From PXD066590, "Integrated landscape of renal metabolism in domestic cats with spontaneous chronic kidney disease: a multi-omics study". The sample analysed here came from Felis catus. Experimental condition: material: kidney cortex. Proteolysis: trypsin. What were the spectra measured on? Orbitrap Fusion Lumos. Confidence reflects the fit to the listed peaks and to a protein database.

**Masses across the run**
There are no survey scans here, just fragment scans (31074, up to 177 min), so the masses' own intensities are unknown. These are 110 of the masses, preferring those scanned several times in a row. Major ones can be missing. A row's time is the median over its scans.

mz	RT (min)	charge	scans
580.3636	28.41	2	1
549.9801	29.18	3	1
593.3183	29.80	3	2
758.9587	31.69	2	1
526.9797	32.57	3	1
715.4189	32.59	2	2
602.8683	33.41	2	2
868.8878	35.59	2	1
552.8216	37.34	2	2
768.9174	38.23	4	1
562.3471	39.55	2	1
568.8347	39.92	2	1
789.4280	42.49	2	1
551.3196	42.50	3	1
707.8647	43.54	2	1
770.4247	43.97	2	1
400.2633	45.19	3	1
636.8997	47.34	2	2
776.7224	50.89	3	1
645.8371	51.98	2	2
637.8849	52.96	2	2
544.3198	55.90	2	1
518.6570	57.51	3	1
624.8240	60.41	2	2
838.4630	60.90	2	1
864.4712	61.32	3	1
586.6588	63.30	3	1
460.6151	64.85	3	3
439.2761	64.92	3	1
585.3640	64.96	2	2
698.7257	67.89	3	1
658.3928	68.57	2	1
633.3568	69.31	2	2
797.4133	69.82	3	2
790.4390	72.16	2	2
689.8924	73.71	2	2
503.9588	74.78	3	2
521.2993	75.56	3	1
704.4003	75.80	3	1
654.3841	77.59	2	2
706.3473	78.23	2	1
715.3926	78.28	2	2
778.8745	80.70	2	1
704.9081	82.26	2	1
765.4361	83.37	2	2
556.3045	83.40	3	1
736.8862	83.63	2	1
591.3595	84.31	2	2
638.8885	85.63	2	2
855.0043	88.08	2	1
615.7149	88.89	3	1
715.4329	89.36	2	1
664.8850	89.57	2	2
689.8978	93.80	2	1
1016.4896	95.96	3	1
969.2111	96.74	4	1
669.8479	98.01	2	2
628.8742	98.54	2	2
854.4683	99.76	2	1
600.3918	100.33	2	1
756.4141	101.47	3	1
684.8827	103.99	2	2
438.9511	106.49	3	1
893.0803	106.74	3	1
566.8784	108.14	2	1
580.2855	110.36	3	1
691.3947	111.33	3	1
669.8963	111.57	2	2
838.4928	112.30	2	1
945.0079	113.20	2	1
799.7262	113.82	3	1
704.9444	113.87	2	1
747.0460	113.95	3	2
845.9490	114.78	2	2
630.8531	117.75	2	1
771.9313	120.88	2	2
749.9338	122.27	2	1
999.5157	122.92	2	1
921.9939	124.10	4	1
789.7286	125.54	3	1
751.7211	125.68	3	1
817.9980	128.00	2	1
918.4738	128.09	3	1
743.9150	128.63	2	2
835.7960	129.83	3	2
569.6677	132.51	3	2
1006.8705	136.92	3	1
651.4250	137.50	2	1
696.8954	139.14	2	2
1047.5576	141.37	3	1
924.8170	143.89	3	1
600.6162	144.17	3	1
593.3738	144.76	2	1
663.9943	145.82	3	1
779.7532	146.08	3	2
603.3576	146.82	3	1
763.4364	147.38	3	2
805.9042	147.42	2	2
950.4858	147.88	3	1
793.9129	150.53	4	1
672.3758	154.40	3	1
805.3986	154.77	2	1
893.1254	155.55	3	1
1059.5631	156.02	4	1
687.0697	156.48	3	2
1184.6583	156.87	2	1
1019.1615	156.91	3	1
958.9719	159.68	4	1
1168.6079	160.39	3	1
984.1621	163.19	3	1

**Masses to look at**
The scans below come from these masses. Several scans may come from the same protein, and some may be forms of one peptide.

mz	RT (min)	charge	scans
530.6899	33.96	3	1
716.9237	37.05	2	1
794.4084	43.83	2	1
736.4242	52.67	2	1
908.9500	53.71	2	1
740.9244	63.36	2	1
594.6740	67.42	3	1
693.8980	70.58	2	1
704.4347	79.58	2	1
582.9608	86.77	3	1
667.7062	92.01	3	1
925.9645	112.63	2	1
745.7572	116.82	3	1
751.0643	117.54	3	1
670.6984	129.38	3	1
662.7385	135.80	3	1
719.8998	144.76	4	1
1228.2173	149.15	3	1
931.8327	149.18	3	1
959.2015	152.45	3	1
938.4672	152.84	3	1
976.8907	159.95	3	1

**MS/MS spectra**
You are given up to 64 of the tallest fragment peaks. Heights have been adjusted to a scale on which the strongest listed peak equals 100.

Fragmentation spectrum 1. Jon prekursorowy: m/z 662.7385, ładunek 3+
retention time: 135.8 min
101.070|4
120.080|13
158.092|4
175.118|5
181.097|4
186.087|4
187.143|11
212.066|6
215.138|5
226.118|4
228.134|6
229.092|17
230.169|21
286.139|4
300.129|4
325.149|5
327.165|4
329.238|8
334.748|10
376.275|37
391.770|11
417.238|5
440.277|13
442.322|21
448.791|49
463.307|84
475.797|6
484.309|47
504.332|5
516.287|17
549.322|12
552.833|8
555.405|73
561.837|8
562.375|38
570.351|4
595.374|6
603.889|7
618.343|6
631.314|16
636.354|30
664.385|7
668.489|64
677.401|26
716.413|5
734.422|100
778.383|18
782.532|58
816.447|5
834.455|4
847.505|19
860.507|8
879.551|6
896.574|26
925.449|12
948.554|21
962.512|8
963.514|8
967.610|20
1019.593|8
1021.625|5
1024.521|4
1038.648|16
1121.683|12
Peaks accounted for:
y1	376.275
y2	463.307
y3	562.375
y4	677.401
y5	734.422
y6	847.505
y7	948.554
y8	1019.593
b1	329.238
b2	442.322
b3	555.405
b4	668.489
b5	782.532
b6	896.574
b7	967.610
b8	1038.648
b6-NH3	879.551
b8-NH3	1021.625
b9-H2O	1121.683
int(NA-CO)	158.092
int(NA)	186.087
int(TL-CO)	187.143
int(TL)	215.138
int(IN)	228.134
int(NN)	229.092
int(LGD)	286.139
int(NNA)	300.129
whole tag	230.169
Putative peptide: (+229.16)-VLLINNAATLGDVSK(+229.16) - 99%
From: Sepiapterin reductase (SPR, A0ABI7XKL8)

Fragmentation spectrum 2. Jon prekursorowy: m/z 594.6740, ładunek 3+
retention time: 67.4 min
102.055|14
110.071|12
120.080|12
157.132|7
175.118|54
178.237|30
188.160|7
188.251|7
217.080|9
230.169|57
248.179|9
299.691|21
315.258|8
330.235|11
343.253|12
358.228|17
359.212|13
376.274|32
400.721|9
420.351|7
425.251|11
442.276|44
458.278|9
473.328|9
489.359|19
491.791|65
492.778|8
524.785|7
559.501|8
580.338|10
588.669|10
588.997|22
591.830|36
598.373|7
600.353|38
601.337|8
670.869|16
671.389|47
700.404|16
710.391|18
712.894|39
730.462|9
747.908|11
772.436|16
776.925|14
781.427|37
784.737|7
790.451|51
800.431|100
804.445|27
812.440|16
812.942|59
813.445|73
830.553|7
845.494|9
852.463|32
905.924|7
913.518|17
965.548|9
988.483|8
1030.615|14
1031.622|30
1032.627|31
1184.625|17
Peaks accounted for:
y1	175.118
y4	442.276
y5	598.373
y5++	299.691
y9++	491.791
y11++	591.830
y13++	712.894
b1	358.228
b3	600.353
b4	671.389
b5	800.431
b6	913.518
b9	1184.625
b10++	670.869
b12++	747.908
b13++	804.445
y4-NH3	425.251
y6-NH3	710.391
y7-NH3	781.427
y8-NH3	852.463
y9-NH3	965.548
a1	330.235
a5	772.436
parent-H2O+++	588.669
parent-NH3+++	588.997
imm(E)	102.055
whole tag	230.169
Putative peptide: (+229.16)-QLEAELAAERPGLR - 99%
From: Sepiapterin reductase (SPR, A0ABI7XKL8)

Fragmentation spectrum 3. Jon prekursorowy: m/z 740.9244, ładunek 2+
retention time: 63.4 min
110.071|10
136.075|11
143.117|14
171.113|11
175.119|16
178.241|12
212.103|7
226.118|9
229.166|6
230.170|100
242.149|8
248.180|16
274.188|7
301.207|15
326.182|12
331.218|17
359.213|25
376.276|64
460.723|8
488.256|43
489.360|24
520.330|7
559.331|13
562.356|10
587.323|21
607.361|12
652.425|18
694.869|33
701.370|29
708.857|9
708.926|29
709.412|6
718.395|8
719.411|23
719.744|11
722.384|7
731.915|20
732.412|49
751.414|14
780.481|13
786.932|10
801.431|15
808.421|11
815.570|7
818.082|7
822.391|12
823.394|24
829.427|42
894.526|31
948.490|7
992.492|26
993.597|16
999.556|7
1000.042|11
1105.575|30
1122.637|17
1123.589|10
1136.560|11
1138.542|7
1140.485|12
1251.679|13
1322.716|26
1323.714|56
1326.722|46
Peaks accounted for:
y1	376.276
y2	489.360
y3	652.425
y4	780.481
y5	894.526
y6	993.597
y7	1122.637
b1	359.213
b2	488.256
b3	587.323
b4	701.370
b5	829.427
b6	992.492
b7	1105.575
a1	331.218
a3	559.331
a5	801.431
parent-H2O++	731.915
parent-NH3++	732.412
imm(Y)	136.075
whole tag	230.170
Putative peptide: (+229.16)-EEVNQYLK(+229.16) - 99%
From: peptidyl-tRNA hydrolase (PTRHD1, A0ABI7WXJ5)

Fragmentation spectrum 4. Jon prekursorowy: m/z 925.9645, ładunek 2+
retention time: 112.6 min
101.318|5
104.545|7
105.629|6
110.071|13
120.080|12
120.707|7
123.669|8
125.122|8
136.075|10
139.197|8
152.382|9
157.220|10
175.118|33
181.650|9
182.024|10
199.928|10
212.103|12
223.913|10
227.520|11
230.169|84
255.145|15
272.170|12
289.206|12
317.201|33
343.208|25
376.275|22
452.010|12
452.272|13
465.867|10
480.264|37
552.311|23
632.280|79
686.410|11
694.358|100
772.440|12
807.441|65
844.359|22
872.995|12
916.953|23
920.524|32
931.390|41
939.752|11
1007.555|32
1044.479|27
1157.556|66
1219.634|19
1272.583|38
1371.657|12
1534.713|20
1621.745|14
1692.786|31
Peaks accounted for:
y1	175.118
y2	272.170
y3	343.208
y5	632.280
y7	844.359
y8	931.390
y9	1044.479
y10	1157.556
y11	1272.583
y12	1371.657
y13	1534.713
b1	317.201
b2	480.264
b4	694.358
b5	807.441
b6	920.524
b7	1007.555
b9	1219.634
y2-NH3	255.145
a1	289.206
a2	452.272
parent-H2O++	916.953
imm(Y)	136.075
whole tag	230.169
Putative peptide: (+229.16)-SYVDLISPDC(+57.02)EAPR - 99%
From: Transcobalamin-2 (TCN2, A0ABI7ZV98)

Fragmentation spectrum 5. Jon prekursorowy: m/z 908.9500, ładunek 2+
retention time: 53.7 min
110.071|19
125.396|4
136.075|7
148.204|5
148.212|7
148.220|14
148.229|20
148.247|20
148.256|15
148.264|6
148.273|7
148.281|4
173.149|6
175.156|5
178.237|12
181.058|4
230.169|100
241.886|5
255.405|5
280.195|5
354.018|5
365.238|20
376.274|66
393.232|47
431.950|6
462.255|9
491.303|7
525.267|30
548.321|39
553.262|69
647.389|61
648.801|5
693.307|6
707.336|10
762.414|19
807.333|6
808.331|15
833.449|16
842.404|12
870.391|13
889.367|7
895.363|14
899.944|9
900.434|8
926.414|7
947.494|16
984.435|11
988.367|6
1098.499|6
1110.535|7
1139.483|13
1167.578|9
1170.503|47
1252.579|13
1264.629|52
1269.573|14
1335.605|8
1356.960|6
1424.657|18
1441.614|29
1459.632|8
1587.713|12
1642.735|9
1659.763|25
Peaks accounted for:
y1	376.274
y2	491.303
y3	548.321
y4	647.389
y5	762.414
y6	833.449
y7	947.494
y9	1167.578
y10	1264.629
y11	1424.657
b1	393.232
b2	553.262
b4	707.336
b5	870.391
b6	984.435
b8	1170.503
b9	1269.573
b11	1441.614
a1	365.238
a2	525.267
a5	842.404
parent-H2O++	899.944
parent-NH3++	900.434
imm(Y)	136.075
whole tag	230.169
Putative peptide: (+229.16)-YC(+57.02)PGYNADVGDK(+229.16) - 99%
From: NADH dehydrogenase [ubiquinone] 1 alpha subcomplex subunit 10, mitochondrial (NDUFA10, A0ABI7X5N5)

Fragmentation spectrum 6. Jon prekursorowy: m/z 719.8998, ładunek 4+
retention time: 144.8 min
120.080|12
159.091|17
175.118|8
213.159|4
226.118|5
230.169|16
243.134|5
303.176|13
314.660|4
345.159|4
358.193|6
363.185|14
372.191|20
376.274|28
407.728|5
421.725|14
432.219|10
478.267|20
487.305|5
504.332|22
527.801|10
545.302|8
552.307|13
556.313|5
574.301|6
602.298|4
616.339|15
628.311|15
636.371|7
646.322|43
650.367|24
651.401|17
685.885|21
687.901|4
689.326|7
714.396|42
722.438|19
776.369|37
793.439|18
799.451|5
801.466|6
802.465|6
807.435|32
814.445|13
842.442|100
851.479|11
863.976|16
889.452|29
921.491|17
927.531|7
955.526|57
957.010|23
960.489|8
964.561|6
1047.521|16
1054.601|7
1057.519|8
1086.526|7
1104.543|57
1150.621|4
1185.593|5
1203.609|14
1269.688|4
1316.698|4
Peaks accounted for:
y1	376.274
y2	504.332
y3	651.401
y4	722.438
y5	851.479
y6	964.561
y8	1150.621
b4	574.301
b5	689.326
b7++	552.307
b9++	650.367
b10++	685.885
b11++	714.396
b12++	807.435
b13++	863.976
b14++	921.491
b15++	957.010
y2-NH3	487.305
imm(F)	120.080
imm(W)	159.091
whole tag	230.169
Putative peptide: (+229.16)-GATDDK(+229.16)GPVAGWLN(+0.98)ALEAFQK(+229.16) - 99%
From: Cytosolic non-specific dipeptidase (CNDP2, A0ABI7X4T6)

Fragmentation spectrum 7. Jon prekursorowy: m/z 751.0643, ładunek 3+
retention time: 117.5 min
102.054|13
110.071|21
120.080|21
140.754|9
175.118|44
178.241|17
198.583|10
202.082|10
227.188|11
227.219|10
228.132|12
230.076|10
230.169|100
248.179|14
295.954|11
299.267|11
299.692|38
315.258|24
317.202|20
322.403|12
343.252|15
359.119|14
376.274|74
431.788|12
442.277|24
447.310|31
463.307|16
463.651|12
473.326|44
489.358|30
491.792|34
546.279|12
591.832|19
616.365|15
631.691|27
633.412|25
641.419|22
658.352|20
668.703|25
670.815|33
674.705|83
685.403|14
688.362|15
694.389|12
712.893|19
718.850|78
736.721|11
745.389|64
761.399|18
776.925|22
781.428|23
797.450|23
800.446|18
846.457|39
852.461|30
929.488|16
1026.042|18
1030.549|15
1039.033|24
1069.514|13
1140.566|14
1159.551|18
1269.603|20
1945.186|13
Relative to scan 2, the neutral mass is about 469.17 Da heavier. Shared peaks include scan 2's y1, y4, y5++, y9++, y11++ and y13++. Moved by the same mass, divided by the ion's charge: that scan's b3 to 1069.514 (b9 here), b4 to 1140.566 (b10 here), b5 to 1269.603 (b11 here), b13++ to 1039.033 (b19++ here).
Peaks accounted for:
y1	175.118
y4	442.277
y5++	299.692
y9++	491.792
y11++	591.832
y13++	712.893
y14++	776.925
y17+++	631.691
y18+++	674.705
b2	230.076
b3	359.119
b9	1069.514
b10	1140.566
b11	1269.603
b19++	1039.033
y7-NH3	781.428
y8-NH3	852.461
y15-NH3++	846.457
b13-NH3++	718.850
a2	202.082
parent-NH3+++	745.389
imm(E)	102.054
Putative peptide: NDEALRQLEAELAAERPGLR - 99%
From: Sepiapterin reductase (SPR, A0ABI7XKL8)

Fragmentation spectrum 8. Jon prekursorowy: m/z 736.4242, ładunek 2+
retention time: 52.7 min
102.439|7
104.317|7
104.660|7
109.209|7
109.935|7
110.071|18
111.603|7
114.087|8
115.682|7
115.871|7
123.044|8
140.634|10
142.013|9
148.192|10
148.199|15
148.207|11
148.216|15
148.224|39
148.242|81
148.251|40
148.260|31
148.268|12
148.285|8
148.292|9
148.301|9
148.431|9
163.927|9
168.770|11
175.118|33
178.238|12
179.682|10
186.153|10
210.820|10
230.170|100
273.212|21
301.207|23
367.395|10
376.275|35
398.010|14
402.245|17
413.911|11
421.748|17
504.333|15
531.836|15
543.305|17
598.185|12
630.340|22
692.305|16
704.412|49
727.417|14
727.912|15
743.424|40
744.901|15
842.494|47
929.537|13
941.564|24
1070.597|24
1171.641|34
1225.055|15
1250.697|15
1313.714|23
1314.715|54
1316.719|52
Peaks accounted for:
y1	175.118
y3	402.245
y8	929.537
y11	1171.641
b1	301.207
b4	543.305
b5	630.340
b6	743.424
b7	842.494
b8	941.564
b9	1070.597
a1	273.212
parent-H2O++	727.417
parent-NH3++	727.912
whole tag	230.170
Putative peptide: (+229.16)-AGNASLVVEQVR - 99%
From: B3/B4 tRNA-binding domain-containing protein (LRRC47, A0ABI8AMI9)

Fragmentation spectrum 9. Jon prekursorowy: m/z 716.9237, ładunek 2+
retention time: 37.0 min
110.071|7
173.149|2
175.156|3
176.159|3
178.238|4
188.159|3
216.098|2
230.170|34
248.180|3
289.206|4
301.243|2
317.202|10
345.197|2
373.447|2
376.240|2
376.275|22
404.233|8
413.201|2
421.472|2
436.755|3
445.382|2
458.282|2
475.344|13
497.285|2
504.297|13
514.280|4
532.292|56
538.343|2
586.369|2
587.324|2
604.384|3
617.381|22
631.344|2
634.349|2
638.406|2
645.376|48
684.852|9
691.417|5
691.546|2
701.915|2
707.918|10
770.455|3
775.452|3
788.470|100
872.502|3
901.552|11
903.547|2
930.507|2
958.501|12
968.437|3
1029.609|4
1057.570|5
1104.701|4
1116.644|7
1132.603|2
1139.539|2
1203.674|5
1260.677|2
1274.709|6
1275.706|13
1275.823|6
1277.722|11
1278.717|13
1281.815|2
Peaks accounted for:
y1	376.275
y2	475.344
y3	604.384
y4	691.417
y5	788.470
y6	901.552
y7	1029.609
y8	1116.644
b1	317.202
b2	404.233
b3	532.292
b4	645.376
b7	958.501
b8	1057.570
y3-H2O	586.369
y5-H2O	770.455
b3-H2O	514.280
a1	289.206
a2	376.240
a3	504.297
a4	617.381
a7	930.507
parent-H2O++	707.918
int(SQ)	216.098
int(PSEV)	413.201
whole tag	230.170
Putative peptide: (+229.16)-SSQIPSEVK(+229.16) - 99%
From: FUN14 domain-containing protein 2 (FUNDC2, A0ABI7VTB5)

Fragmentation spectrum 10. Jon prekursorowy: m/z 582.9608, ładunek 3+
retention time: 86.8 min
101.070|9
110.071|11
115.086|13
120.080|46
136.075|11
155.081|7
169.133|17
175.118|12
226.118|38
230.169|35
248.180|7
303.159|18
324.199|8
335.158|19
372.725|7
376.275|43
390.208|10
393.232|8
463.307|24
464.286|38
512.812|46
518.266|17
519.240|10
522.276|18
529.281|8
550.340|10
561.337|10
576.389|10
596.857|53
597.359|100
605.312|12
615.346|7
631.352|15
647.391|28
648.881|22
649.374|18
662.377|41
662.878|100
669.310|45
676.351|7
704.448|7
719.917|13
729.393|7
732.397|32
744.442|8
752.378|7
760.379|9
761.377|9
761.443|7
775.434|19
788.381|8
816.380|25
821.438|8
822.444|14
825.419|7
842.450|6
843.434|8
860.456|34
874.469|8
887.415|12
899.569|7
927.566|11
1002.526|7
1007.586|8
Peaks accounted for:
y1	175.118
y3	390.208
y4	518.266
y5	631.352
y6	732.397
y7	860.456
b1	393.232
b2	522.276
b3	669.310
b4	816.380
b5	887.415
y7-H2O	842.450
y7-NH3	843.434
b3-CH4SO	605.312
b4-CH4SO	752.378
a4	788.381
imm(Q)	101.070
imm(F)	120.080
imm(Y)	136.075
whole tag	230.169
Putative peptide: (+229.16)-YEM(+15.99)FAQTLQQSR - 99%
From: Transitional endoplasmic reticulum ATPase (VCP, A0ABI7XMA1)
Looks chimeric with: (+229.16)-EWQSLAGPPSSK(+229.16)/3 at m/z 582.33, with y1 376.275, y2 463.307, y3 550.340, y4 647.391, y5 744.442, b4 760.379

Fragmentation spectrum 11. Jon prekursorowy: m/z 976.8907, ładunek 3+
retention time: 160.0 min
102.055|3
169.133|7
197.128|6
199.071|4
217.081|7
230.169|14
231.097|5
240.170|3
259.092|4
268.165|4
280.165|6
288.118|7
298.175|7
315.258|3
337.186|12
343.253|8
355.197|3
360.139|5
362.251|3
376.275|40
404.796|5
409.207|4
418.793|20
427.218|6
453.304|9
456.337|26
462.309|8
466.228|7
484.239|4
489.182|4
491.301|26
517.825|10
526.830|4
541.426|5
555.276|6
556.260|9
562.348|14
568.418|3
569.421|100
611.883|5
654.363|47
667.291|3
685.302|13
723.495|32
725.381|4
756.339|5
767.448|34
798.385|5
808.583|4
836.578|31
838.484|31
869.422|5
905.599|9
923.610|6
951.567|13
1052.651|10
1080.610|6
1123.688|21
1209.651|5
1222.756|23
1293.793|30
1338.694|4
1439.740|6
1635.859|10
Peaks accounted for:
y1	376.275
y2	491.301
y3	654.363
y4	767.448
y5	838.484
y6	951.567
y7	1080.610
y8	1209.651
y9	1338.694
y10	1439.740
y12	1635.859
b1	343.253
b2	456.337
b3	569.421
b5	723.495
b6	836.578
b7	923.610
b8	1052.651
b9	1123.688
b10	1222.756
b11	1293.793
b7-H2O	905.599
a1	315.258
a3	541.426
a6	808.583
int(PV-CO)	169.133
int(PV)	197.128
int(SE-H2O)	199.071
int(SE)	217.081
int(TE)	231.097
int(EE)	259.092
int(IPG)	268.165
int(PVT-H2O)	280.165
int(SEA)	288.118
int(PVT)	298.175
int(PGIS)	355.197
int(TEE)	360.139
int(PVTE)	427.218
int(PGISE)	484.239
int(TEEE)	489.182
int(PGISEA)	555.276
int(PVTEE)	556.260
int(PVTEEE)	685.302
imm(E)	102.055
whole tag	230.169
Putative peptide: (+229.16)-ILIPGISEAVAPVTEEELALYDK(+229.16) - 99%
From: Cytosolic non-specific dipeptidase (CNDP2, A0ABI7X4T6)

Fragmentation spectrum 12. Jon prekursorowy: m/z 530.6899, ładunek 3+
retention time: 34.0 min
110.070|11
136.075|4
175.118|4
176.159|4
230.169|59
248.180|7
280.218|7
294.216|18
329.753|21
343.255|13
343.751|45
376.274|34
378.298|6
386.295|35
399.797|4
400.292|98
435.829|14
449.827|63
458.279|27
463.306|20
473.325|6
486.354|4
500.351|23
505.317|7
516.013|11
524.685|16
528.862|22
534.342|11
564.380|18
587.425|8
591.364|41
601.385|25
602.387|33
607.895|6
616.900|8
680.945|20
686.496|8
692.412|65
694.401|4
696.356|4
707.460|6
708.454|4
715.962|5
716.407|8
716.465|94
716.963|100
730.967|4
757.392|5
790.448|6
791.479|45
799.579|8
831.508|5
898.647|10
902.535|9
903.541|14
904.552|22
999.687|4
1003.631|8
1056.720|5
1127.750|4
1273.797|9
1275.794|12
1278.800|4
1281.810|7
Peaks accounted for:
y1	376.274
y2	463.306
y3	534.342
y4	591.364
y5	692.412
y6	791.479
y8	1003.631
b1	587.425
b1++	294.216
b2	686.496
b2++	343.751
b3	799.579
b3++	400.292
b4	898.647
b4++	449.827
b5	999.687
b5++	500.351
b6	1056.720
b6++	528.862
b7	1127.750
b7++	564.380
b8++	607.895
parent-H2O+++	524.685
whole tag	230.169
Putative peptide: (+229.16)-K(+229.16)VIVTGASK(+229.16) - 99%
From: 11-beta-hydroxysteroid dehydrogenase 1 (HSD11B1, A0ABI7W8E6)

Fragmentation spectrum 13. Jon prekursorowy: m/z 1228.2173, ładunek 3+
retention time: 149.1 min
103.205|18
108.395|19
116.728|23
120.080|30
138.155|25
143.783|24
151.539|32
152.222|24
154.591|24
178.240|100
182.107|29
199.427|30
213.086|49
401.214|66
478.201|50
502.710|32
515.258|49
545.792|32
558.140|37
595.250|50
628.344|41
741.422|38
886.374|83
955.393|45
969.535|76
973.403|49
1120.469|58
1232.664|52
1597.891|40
Peaks accounted for: no ion series assigned
Putative peptide: unknown

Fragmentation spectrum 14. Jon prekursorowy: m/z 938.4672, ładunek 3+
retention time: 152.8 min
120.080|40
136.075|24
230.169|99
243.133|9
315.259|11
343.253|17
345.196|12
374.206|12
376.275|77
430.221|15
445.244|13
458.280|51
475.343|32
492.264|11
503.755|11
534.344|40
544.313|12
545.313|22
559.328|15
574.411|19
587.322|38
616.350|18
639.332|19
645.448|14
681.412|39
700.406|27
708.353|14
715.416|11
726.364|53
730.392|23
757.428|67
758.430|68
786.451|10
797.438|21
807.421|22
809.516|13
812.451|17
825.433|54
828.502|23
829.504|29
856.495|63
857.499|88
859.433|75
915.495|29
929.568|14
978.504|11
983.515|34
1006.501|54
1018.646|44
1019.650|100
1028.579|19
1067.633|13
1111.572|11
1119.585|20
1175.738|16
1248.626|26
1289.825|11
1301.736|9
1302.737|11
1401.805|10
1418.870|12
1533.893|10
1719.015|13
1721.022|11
Peaks accounted for:
y1	376.275
y3	534.344
y4	681.412
y5	812.451
y7	983.515
y7++	492.264
y8	1111.572
b1	345.196
b2	458.280
b3	545.313
b4	616.350
b5	730.392
b6	859.433
b7	1006.501
b8	1119.585
b9	1248.626
a7	978.504
imm(F)	120.080
imm(Y)	136.075
whole tag	230.169
Putative peptide: (+229.16)-DISANEFLEFGSYQGNMFGTK(+229.16) - 99%
From: 55 kDa erythrocyte membrane protein (MPP1, A0ABI7VTB0)

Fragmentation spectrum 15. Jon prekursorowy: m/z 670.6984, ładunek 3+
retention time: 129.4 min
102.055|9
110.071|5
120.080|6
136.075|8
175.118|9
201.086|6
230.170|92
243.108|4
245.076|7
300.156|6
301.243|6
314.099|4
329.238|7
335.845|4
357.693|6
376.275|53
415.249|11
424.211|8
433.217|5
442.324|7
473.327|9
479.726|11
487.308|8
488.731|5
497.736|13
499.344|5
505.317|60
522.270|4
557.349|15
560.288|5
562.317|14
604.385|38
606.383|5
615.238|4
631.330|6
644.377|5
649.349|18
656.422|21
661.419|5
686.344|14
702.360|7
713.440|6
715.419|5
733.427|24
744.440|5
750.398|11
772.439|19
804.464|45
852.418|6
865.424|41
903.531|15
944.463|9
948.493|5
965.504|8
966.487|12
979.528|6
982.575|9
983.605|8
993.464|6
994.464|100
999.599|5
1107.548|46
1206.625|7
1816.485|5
Peaks accounted for:
y1	376.275
y2	505.317
y3	604.385
y4	733.427
y5	804.464
y6	903.531
b2	415.249
b3	562.317
b4	649.349
b5	750.398
b6	865.424
b7	994.464
b8	1107.548
b9	1206.625
y2-H2O	487.308
y4-H2O	715.419
y7-NH3	999.599
int(AE)	201.086
int(DE)	245.076
int(VAE)	300.156
imm(E)	102.055
imm(F)	120.080
whole tag	230.170
Putative peptide: (+229.16)-GQFSTDELVAEVEK(+229.16) - 99%
From: Clathrin heavy chain (CLTC, A0ABI7Z5T9)

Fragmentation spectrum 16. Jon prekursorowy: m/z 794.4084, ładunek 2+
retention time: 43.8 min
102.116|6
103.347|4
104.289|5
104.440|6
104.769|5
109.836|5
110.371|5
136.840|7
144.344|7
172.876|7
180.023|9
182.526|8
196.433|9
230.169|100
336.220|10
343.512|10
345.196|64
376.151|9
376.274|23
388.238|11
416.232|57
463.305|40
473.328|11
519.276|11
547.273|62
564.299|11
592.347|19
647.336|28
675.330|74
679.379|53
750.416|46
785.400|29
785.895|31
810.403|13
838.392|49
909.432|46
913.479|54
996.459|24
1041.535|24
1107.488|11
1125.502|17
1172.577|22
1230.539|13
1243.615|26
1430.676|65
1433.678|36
Peaks accounted for:
y1	376.274
y2	463.305
y3	592.347
y4	679.379
y5	750.416
y6	913.479
y7	1041.535
y8	1172.577
y9	1243.615
b1	345.196
b2	416.232
b3	547.273
b4	675.330
b5	838.392
b6	909.432
b7	996.459
b8	1125.502
b8-H2O	1107.488
a2	388.238
a3	519.276
a4	647.336
a5	810.403
parent-H2O++	785.400
parent-NH3++	785.895
whole tag	230.169
Putative peptide: (+229.16)-DAMQYASESK(+229.16) - 99%
From: Clathrin heavy chain (CLTC, A0ABI7Z5T9)

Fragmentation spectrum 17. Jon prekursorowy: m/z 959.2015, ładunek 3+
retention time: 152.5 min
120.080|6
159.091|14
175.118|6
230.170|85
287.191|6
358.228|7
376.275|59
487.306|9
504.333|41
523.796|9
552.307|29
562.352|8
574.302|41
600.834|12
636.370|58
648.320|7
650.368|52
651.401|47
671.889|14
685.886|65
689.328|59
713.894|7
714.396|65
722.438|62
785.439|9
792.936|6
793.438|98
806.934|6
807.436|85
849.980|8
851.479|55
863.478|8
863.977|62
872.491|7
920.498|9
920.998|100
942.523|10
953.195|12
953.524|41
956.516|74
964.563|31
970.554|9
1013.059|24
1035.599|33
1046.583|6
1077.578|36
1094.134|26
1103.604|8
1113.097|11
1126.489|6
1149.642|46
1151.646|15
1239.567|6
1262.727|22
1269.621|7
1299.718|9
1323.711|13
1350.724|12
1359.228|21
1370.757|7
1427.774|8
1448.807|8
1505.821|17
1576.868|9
Relative to scan 6, this peptide measures about 0.99 Da lighter. Recurring here: that scan's b12++, b13++, y1, y2, y3, y4, y5 and y6. Moved by the same mass, divided by the ion's charge: that scan's b14++ to 920.998, b15++ to 956.516, y8 to 1149.642.
Peaks accounted for:
y1	376.275
y2	504.333
y3	651.401
y4	722.438
y5	851.479
y6	964.563
y7	1035.599
y8	1149.642
y9	1262.727
y10	1448.807
y11	1505.821
y12	1576.868
y16++	1094.134
y17++	1151.646
b1	287.191
b2	358.228
b4	574.302
b5	689.328
b6	1046.583
b6++	523.796
b7	1103.604
b7++	552.307
b8++	600.834
b9	1299.718
b9++	650.368
b10	1370.757
b10++	685.886
b11	1427.774
b11++	714.396
b12++	807.436
b13++	863.977
b14++	920.998
b15++	956.516
b16++	1013.059
b17++	1077.578
b18++	1113.097
y2-NH3	487.306
parent-H2O+++	953.195
parent-NH3+++	953.524
imm(F)	120.080
imm(W)	159.091
whole tag	230.170
Putative peptide: (+229.16)-GATDDK(+229.16)GPVAGWLNALEAFQK(+229.16) - 99%
From: Cytosolic non-specific dipeptidase (CNDP2, A0ABI7X4T6)

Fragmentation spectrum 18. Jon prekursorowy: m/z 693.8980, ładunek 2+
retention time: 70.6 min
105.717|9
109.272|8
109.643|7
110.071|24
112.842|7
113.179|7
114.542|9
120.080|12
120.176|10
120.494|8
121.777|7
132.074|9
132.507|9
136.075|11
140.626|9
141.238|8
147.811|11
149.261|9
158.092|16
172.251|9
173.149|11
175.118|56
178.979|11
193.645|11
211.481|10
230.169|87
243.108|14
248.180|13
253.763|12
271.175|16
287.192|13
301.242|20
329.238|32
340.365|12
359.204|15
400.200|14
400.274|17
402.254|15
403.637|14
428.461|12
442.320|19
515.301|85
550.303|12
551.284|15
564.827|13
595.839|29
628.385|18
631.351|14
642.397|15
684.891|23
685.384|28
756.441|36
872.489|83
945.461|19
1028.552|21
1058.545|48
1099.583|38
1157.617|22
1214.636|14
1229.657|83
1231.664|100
Peaks accounted for:
y1	175.118
y6	631.351
y8	872.489
b1	287.192
b2	400.274
b3	515.301
b4	628.385
b5	756.441
b8	1028.552
b9	1099.583
y1-NH3	158.092
y2-NH3	271.175
parent-H2O++	684.891
parent-NH3++	685.384
int(GNA)	243.108
whole tag	230.169
Putative peptide: (+229.16)-GLDLQTGNALR - 99%
From: B3/B4 tRNA-binding domain-containing protein (LRRC47, A0ABI8AMI9)

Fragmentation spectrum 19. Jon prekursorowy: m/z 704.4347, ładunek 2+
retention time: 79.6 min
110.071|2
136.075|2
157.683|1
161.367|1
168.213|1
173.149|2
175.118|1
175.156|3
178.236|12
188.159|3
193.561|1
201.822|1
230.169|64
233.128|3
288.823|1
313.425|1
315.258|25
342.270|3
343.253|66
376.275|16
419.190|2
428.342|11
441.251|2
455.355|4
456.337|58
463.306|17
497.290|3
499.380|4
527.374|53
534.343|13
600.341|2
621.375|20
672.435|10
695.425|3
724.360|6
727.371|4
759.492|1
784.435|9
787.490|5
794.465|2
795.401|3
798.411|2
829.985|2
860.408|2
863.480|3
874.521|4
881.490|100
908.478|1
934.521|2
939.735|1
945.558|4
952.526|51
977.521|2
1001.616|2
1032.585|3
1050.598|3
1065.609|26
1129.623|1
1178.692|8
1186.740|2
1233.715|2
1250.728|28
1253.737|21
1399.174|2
Peaks accounted for:
y1	376.275
y2	463.306
y3	534.343
y4	621.375
y5	784.435
y6	881.490
y6++	441.251
y7	952.526
y8	1065.609
b1	343.253
b2	456.337
b3	527.374
b5	787.490
b6	874.521
b7	945.558
b8	1032.585
y6-H2O	863.480
y7-H2O	934.521
a1	315.258
a2	428.342
a3	499.380
a5	759.492
parent-H2O++	695.425
int(APYS)	419.190
imm(Y)	136.075
whole tag	230.169
Putative peptide: (+229.16)-LIAPYSASK(+229.16) - 99%
From: 11-beta-hydroxysteroid dehydrogenase 1 (HSD11B1, A0ABI7W8E6)

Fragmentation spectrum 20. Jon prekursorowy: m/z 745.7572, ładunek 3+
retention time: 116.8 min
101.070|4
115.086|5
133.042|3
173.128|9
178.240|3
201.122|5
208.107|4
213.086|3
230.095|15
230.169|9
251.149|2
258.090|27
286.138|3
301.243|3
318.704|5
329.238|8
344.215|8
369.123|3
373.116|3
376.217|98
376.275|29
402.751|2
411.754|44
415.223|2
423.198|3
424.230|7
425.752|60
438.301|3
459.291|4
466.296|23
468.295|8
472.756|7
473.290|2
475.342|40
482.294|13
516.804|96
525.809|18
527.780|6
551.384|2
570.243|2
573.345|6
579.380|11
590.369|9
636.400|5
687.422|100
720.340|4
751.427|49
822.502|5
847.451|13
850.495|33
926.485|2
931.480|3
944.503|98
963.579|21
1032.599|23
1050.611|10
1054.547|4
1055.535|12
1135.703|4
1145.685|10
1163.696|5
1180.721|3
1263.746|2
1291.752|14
Peaks accounted for:
y1	376.275
y2	475.342
y3	590.369
y4	687.422
y4++	344.215
y5	847.451
y5++	424.230
y6	944.503
y6++	472.756
b1	329.238
b2	466.296
b3	579.380
b4	636.400
b4++	318.704
b5	751.427
b5++	376.217
b6	850.495
b6++	425.752
b7	963.579
b7++	482.294
b8	1050.611
b8++	525.809
b9	1163.696
b10	1291.752
y3-NH3	573.345
y5-H2O++	415.223
y6-H2O	926.485
y7-H2O	1054.547
y7-NH3	1055.535
y7-H2O++	527.780
b7-H2O++	473.290
b8-H2O	1032.599
b8-H2O++	516.804
b9-H2O	1145.685
a1	301.243
a2	438.301
a3	551.384
a6	822.502
a9	1135.703
int(IS-CO)	173.128
int(IS)	201.122
int(PD)	213.086
int(PC(+57.02)-CO)	230.095
int(HL)	251.149
int(PC(+57.02))	258.090
int(LGD)	286.138
int(C(+57.02)PD)	373.116
int(HLGD)	423.198
imm(Q)	101.070
imm(C(cam))	133.042
whole tag	230.169
Putative peptide: (+229.16)-VHLGDVISIQPC(+57.02)PDVK(+229.16) - 99%
From: Transitional endoplasmic reticulum ATPase (VCP, A0ABI7XMA1)

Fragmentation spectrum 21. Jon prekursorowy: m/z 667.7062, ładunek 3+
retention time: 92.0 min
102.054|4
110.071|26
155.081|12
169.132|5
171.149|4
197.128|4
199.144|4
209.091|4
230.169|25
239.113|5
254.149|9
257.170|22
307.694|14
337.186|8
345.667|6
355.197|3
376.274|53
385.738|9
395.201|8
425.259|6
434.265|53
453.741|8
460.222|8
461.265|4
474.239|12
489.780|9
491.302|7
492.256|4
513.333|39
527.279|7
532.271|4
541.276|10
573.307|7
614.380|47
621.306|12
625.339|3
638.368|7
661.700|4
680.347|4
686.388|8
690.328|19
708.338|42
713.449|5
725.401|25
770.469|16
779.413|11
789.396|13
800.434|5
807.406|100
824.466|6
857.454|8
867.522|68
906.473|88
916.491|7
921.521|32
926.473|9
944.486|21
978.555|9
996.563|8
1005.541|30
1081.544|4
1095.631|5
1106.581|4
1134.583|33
Peaks accounted for:
y1	376.274
y2	513.333
y2++	257.170
y3	614.380
y3++	307.694
y4	713.449
y5	770.469
y5++	385.738
y6	867.522
y6++	434.265
y7	996.563
y8	1095.631
b2	474.239
b3	621.306
b4	708.338
b5	807.406
b6	906.473
b7	1005.541
b8	1134.583
y6-H2O++	425.259
y7-H2O	978.555
y7-H2O++	489.780
b4-H2O	690.328
b5-H2O	789.396
a4	680.347
a5	779.413
parent-H2O+++	661.700
int(PG)	155.081
int(VV-CO)	171.149
int(VV)	199.144
int(TH)	239.113
int(PGV)	254.149
int(PGVT)	355.197
int(GVTH)	395.201
int(PGVTH)	492.256
imm(E)	102.054
imm(H)	110.071
whole tag	230.169
Putative peptide: (+229.16)-EDFSVVVEPGVTHK(+229.16) - 99%
From: D-lactate dehydrogenase (cytochrome) (LDHD, A0ABI7W2A6)
Looks chimeric with: (+229.16)-DDILNGSHPVSFDK(+229.16)/3 at m/z 668.03, with b2 460.222, y2 491.302, b3 573.307, y3 638.368, b4 686.388, y4 725.401, b5 800.434, y5 824.466, b6 857.454, y6 921.521, b7 944.486, b8 1081.544

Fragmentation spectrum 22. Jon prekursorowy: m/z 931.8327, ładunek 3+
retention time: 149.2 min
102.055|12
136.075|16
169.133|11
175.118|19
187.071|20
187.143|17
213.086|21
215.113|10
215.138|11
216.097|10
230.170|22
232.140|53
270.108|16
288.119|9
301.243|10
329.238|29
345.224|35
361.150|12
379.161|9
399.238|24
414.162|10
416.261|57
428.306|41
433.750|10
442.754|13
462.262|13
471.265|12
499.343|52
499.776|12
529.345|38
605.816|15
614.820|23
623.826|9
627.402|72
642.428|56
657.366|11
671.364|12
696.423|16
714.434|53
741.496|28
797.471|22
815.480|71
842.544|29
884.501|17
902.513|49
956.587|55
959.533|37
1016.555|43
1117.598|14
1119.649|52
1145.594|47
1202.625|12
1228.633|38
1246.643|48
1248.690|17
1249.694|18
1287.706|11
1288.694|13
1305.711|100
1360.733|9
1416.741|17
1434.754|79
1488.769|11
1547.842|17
Peaks accounted for:
y1	175.118
y2	232.140
y3	345.224
y4	416.261
y5	529.345
y6	642.428
y7	741.496
y8	842.544
y9	956.587
y10	1119.649
y11	1248.690
y12	1305.711
y13	1434.754
y14	1547.842
b1	329.238
b2	428.306
b3	499.343
b4	627.402
b5	714.434
b6	815.480
b7	902.513
b8	959.533
b9	1016.555
b10	1145.594
b11	1246.643
b13	1488.769
y2-NH3	215.113
y4-NH3	399.238
y12-H2O	1287.706
y12-NH3	1288.694
y13-H2O	1416.741
b5-H2O	696.423
b6-H2O	797.471
b7-H2O	884.501
b11-H2O	1228.633
a1	301.243
a10	1117.598
int(GE)	187.071
int(TI-CO)	187.143
int(TI)	215.138
int(QS)	216.097
int(GET-H2O)	270.108
int(GET)	288.119
int(YNT-H2O)	361.150
int(YNT)	379.161
imm(E)	102.055
imm(Y)	136.075
whole tag	230.170
y11 iso1	1249.694
Putative peptide: (+229.16)-VVAQSTSGGETIEGEYNTVLLAIGR - 99%
From: Thioredoxin reductase 1, cytoplasmic (TXNRD1, A0ABI7XWG7)

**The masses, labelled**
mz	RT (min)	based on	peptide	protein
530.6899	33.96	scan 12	(+229.16)-K(+229.16)VIVTGASK(+229.16)	HSD11B1
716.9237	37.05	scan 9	(+229.16)-SSQIPSEVK(+229.16)	FUNDC2
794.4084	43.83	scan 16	(+229.16)-DAMQYASESK(+229.16)	CLTC
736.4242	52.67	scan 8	(+229.16)-AGNASLVVEQVR	LRRC47
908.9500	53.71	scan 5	(+229.16)-YC(+57.02)PGYNADVGDK(+229.16)	NDUFA10
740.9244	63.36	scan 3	(+229.16)-EEVNQYLK(+229.16)	PTRHD1
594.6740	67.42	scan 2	(+229.16)-QLEAELAAERPGLR	SPR
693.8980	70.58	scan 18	(+229.16)-GLDLQTGNALR	LRRC47
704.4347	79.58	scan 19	(+229.16)-LIAPYSASK(+229.16)	HSD11B1
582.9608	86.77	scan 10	(+229.16)-YEM(+15.99)FAQTLQQSR	VCP
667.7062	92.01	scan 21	(+229.16)-EDFSVVVEPGVTHK(+229.16)	LDHD
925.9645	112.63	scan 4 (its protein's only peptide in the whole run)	(+229.16)-SYVDLISPDC(+57.02)EAPR	TCN2 (rests on one peptide)
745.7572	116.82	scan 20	(+229.16)-VHLGDVISIQPC(+57.02)PDVK(+229.16)	VCP
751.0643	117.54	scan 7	NDEALRQLEAELAAERPGLR	SPR
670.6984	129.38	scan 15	(+229.16)-GQFSTDELVAEVEK(+229.16)	CLTC
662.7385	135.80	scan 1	(+229.16)-VLLINNAATLGDVSK(+229.16)	SPR
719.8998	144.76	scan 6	(+229.16)-GATDDK(+229.16)GPVAGWLN(+0.98)ALEAFQK(+229.16)	CNDP2
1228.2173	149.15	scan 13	unknown	-
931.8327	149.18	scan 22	(+229.16)-VVAQSTSGGETIEGEYNTVLLAIGR	TXNRD1
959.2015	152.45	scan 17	(+229.16)-GATDDK(+229.16)GPVAGWLNALEAFQK(+229.16)	CNDP2
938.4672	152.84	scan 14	(+229.16)-DISANEFLEFGSYQGNMFGTK(+229.16)	MPP1
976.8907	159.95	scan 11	(+229.16)-ILIPGISEAVAPVTEEELALYDK(+229.16)	CNDP2

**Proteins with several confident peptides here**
- Scans 1, 2 and 7: 3 peptides of Sepiapterin reductase (SPR, A0ABI7XKL8). These scans cover residues 49-68 and 101-115 of its 267 residues.
- Scans 6, 11 and 17: 2 peptides of Cytosolic non-specific dipeptidase (CNDP2, A0ABI7X4T6). These scans cover residues 129-149 and 257-279 of its 475 residues.
- Scans 8 and 18: 2 peptides of B3/B4 tRNA-binding domain-containing protein (LRRC47, A0ABI8AMI9). These scans cover residues 345-355 and 545-556 of its 585 residues.
- Scans 10 and 20: 2 peptides of Transitional endoplasmic reticulum ATPase (VCP, A0ABI7XMA1). These scans cover residues 94-109 and 696-707 of its 747 residues.
- Scans 12 and 19: 2 peptides of 11-beta-hydroxysteroid dehydrogenase 1 (HSD11B1, A0ABI7W8E6). These scans cover residues 36-44 and 179-187 of its 292 residues.
- Scans 15 and 16: 2 peptides of Clathrin heavy chain (CLTC, A0ABI7Z5T9). These scans cover residues 838-851 and 1536-1545 of its 1682 residues.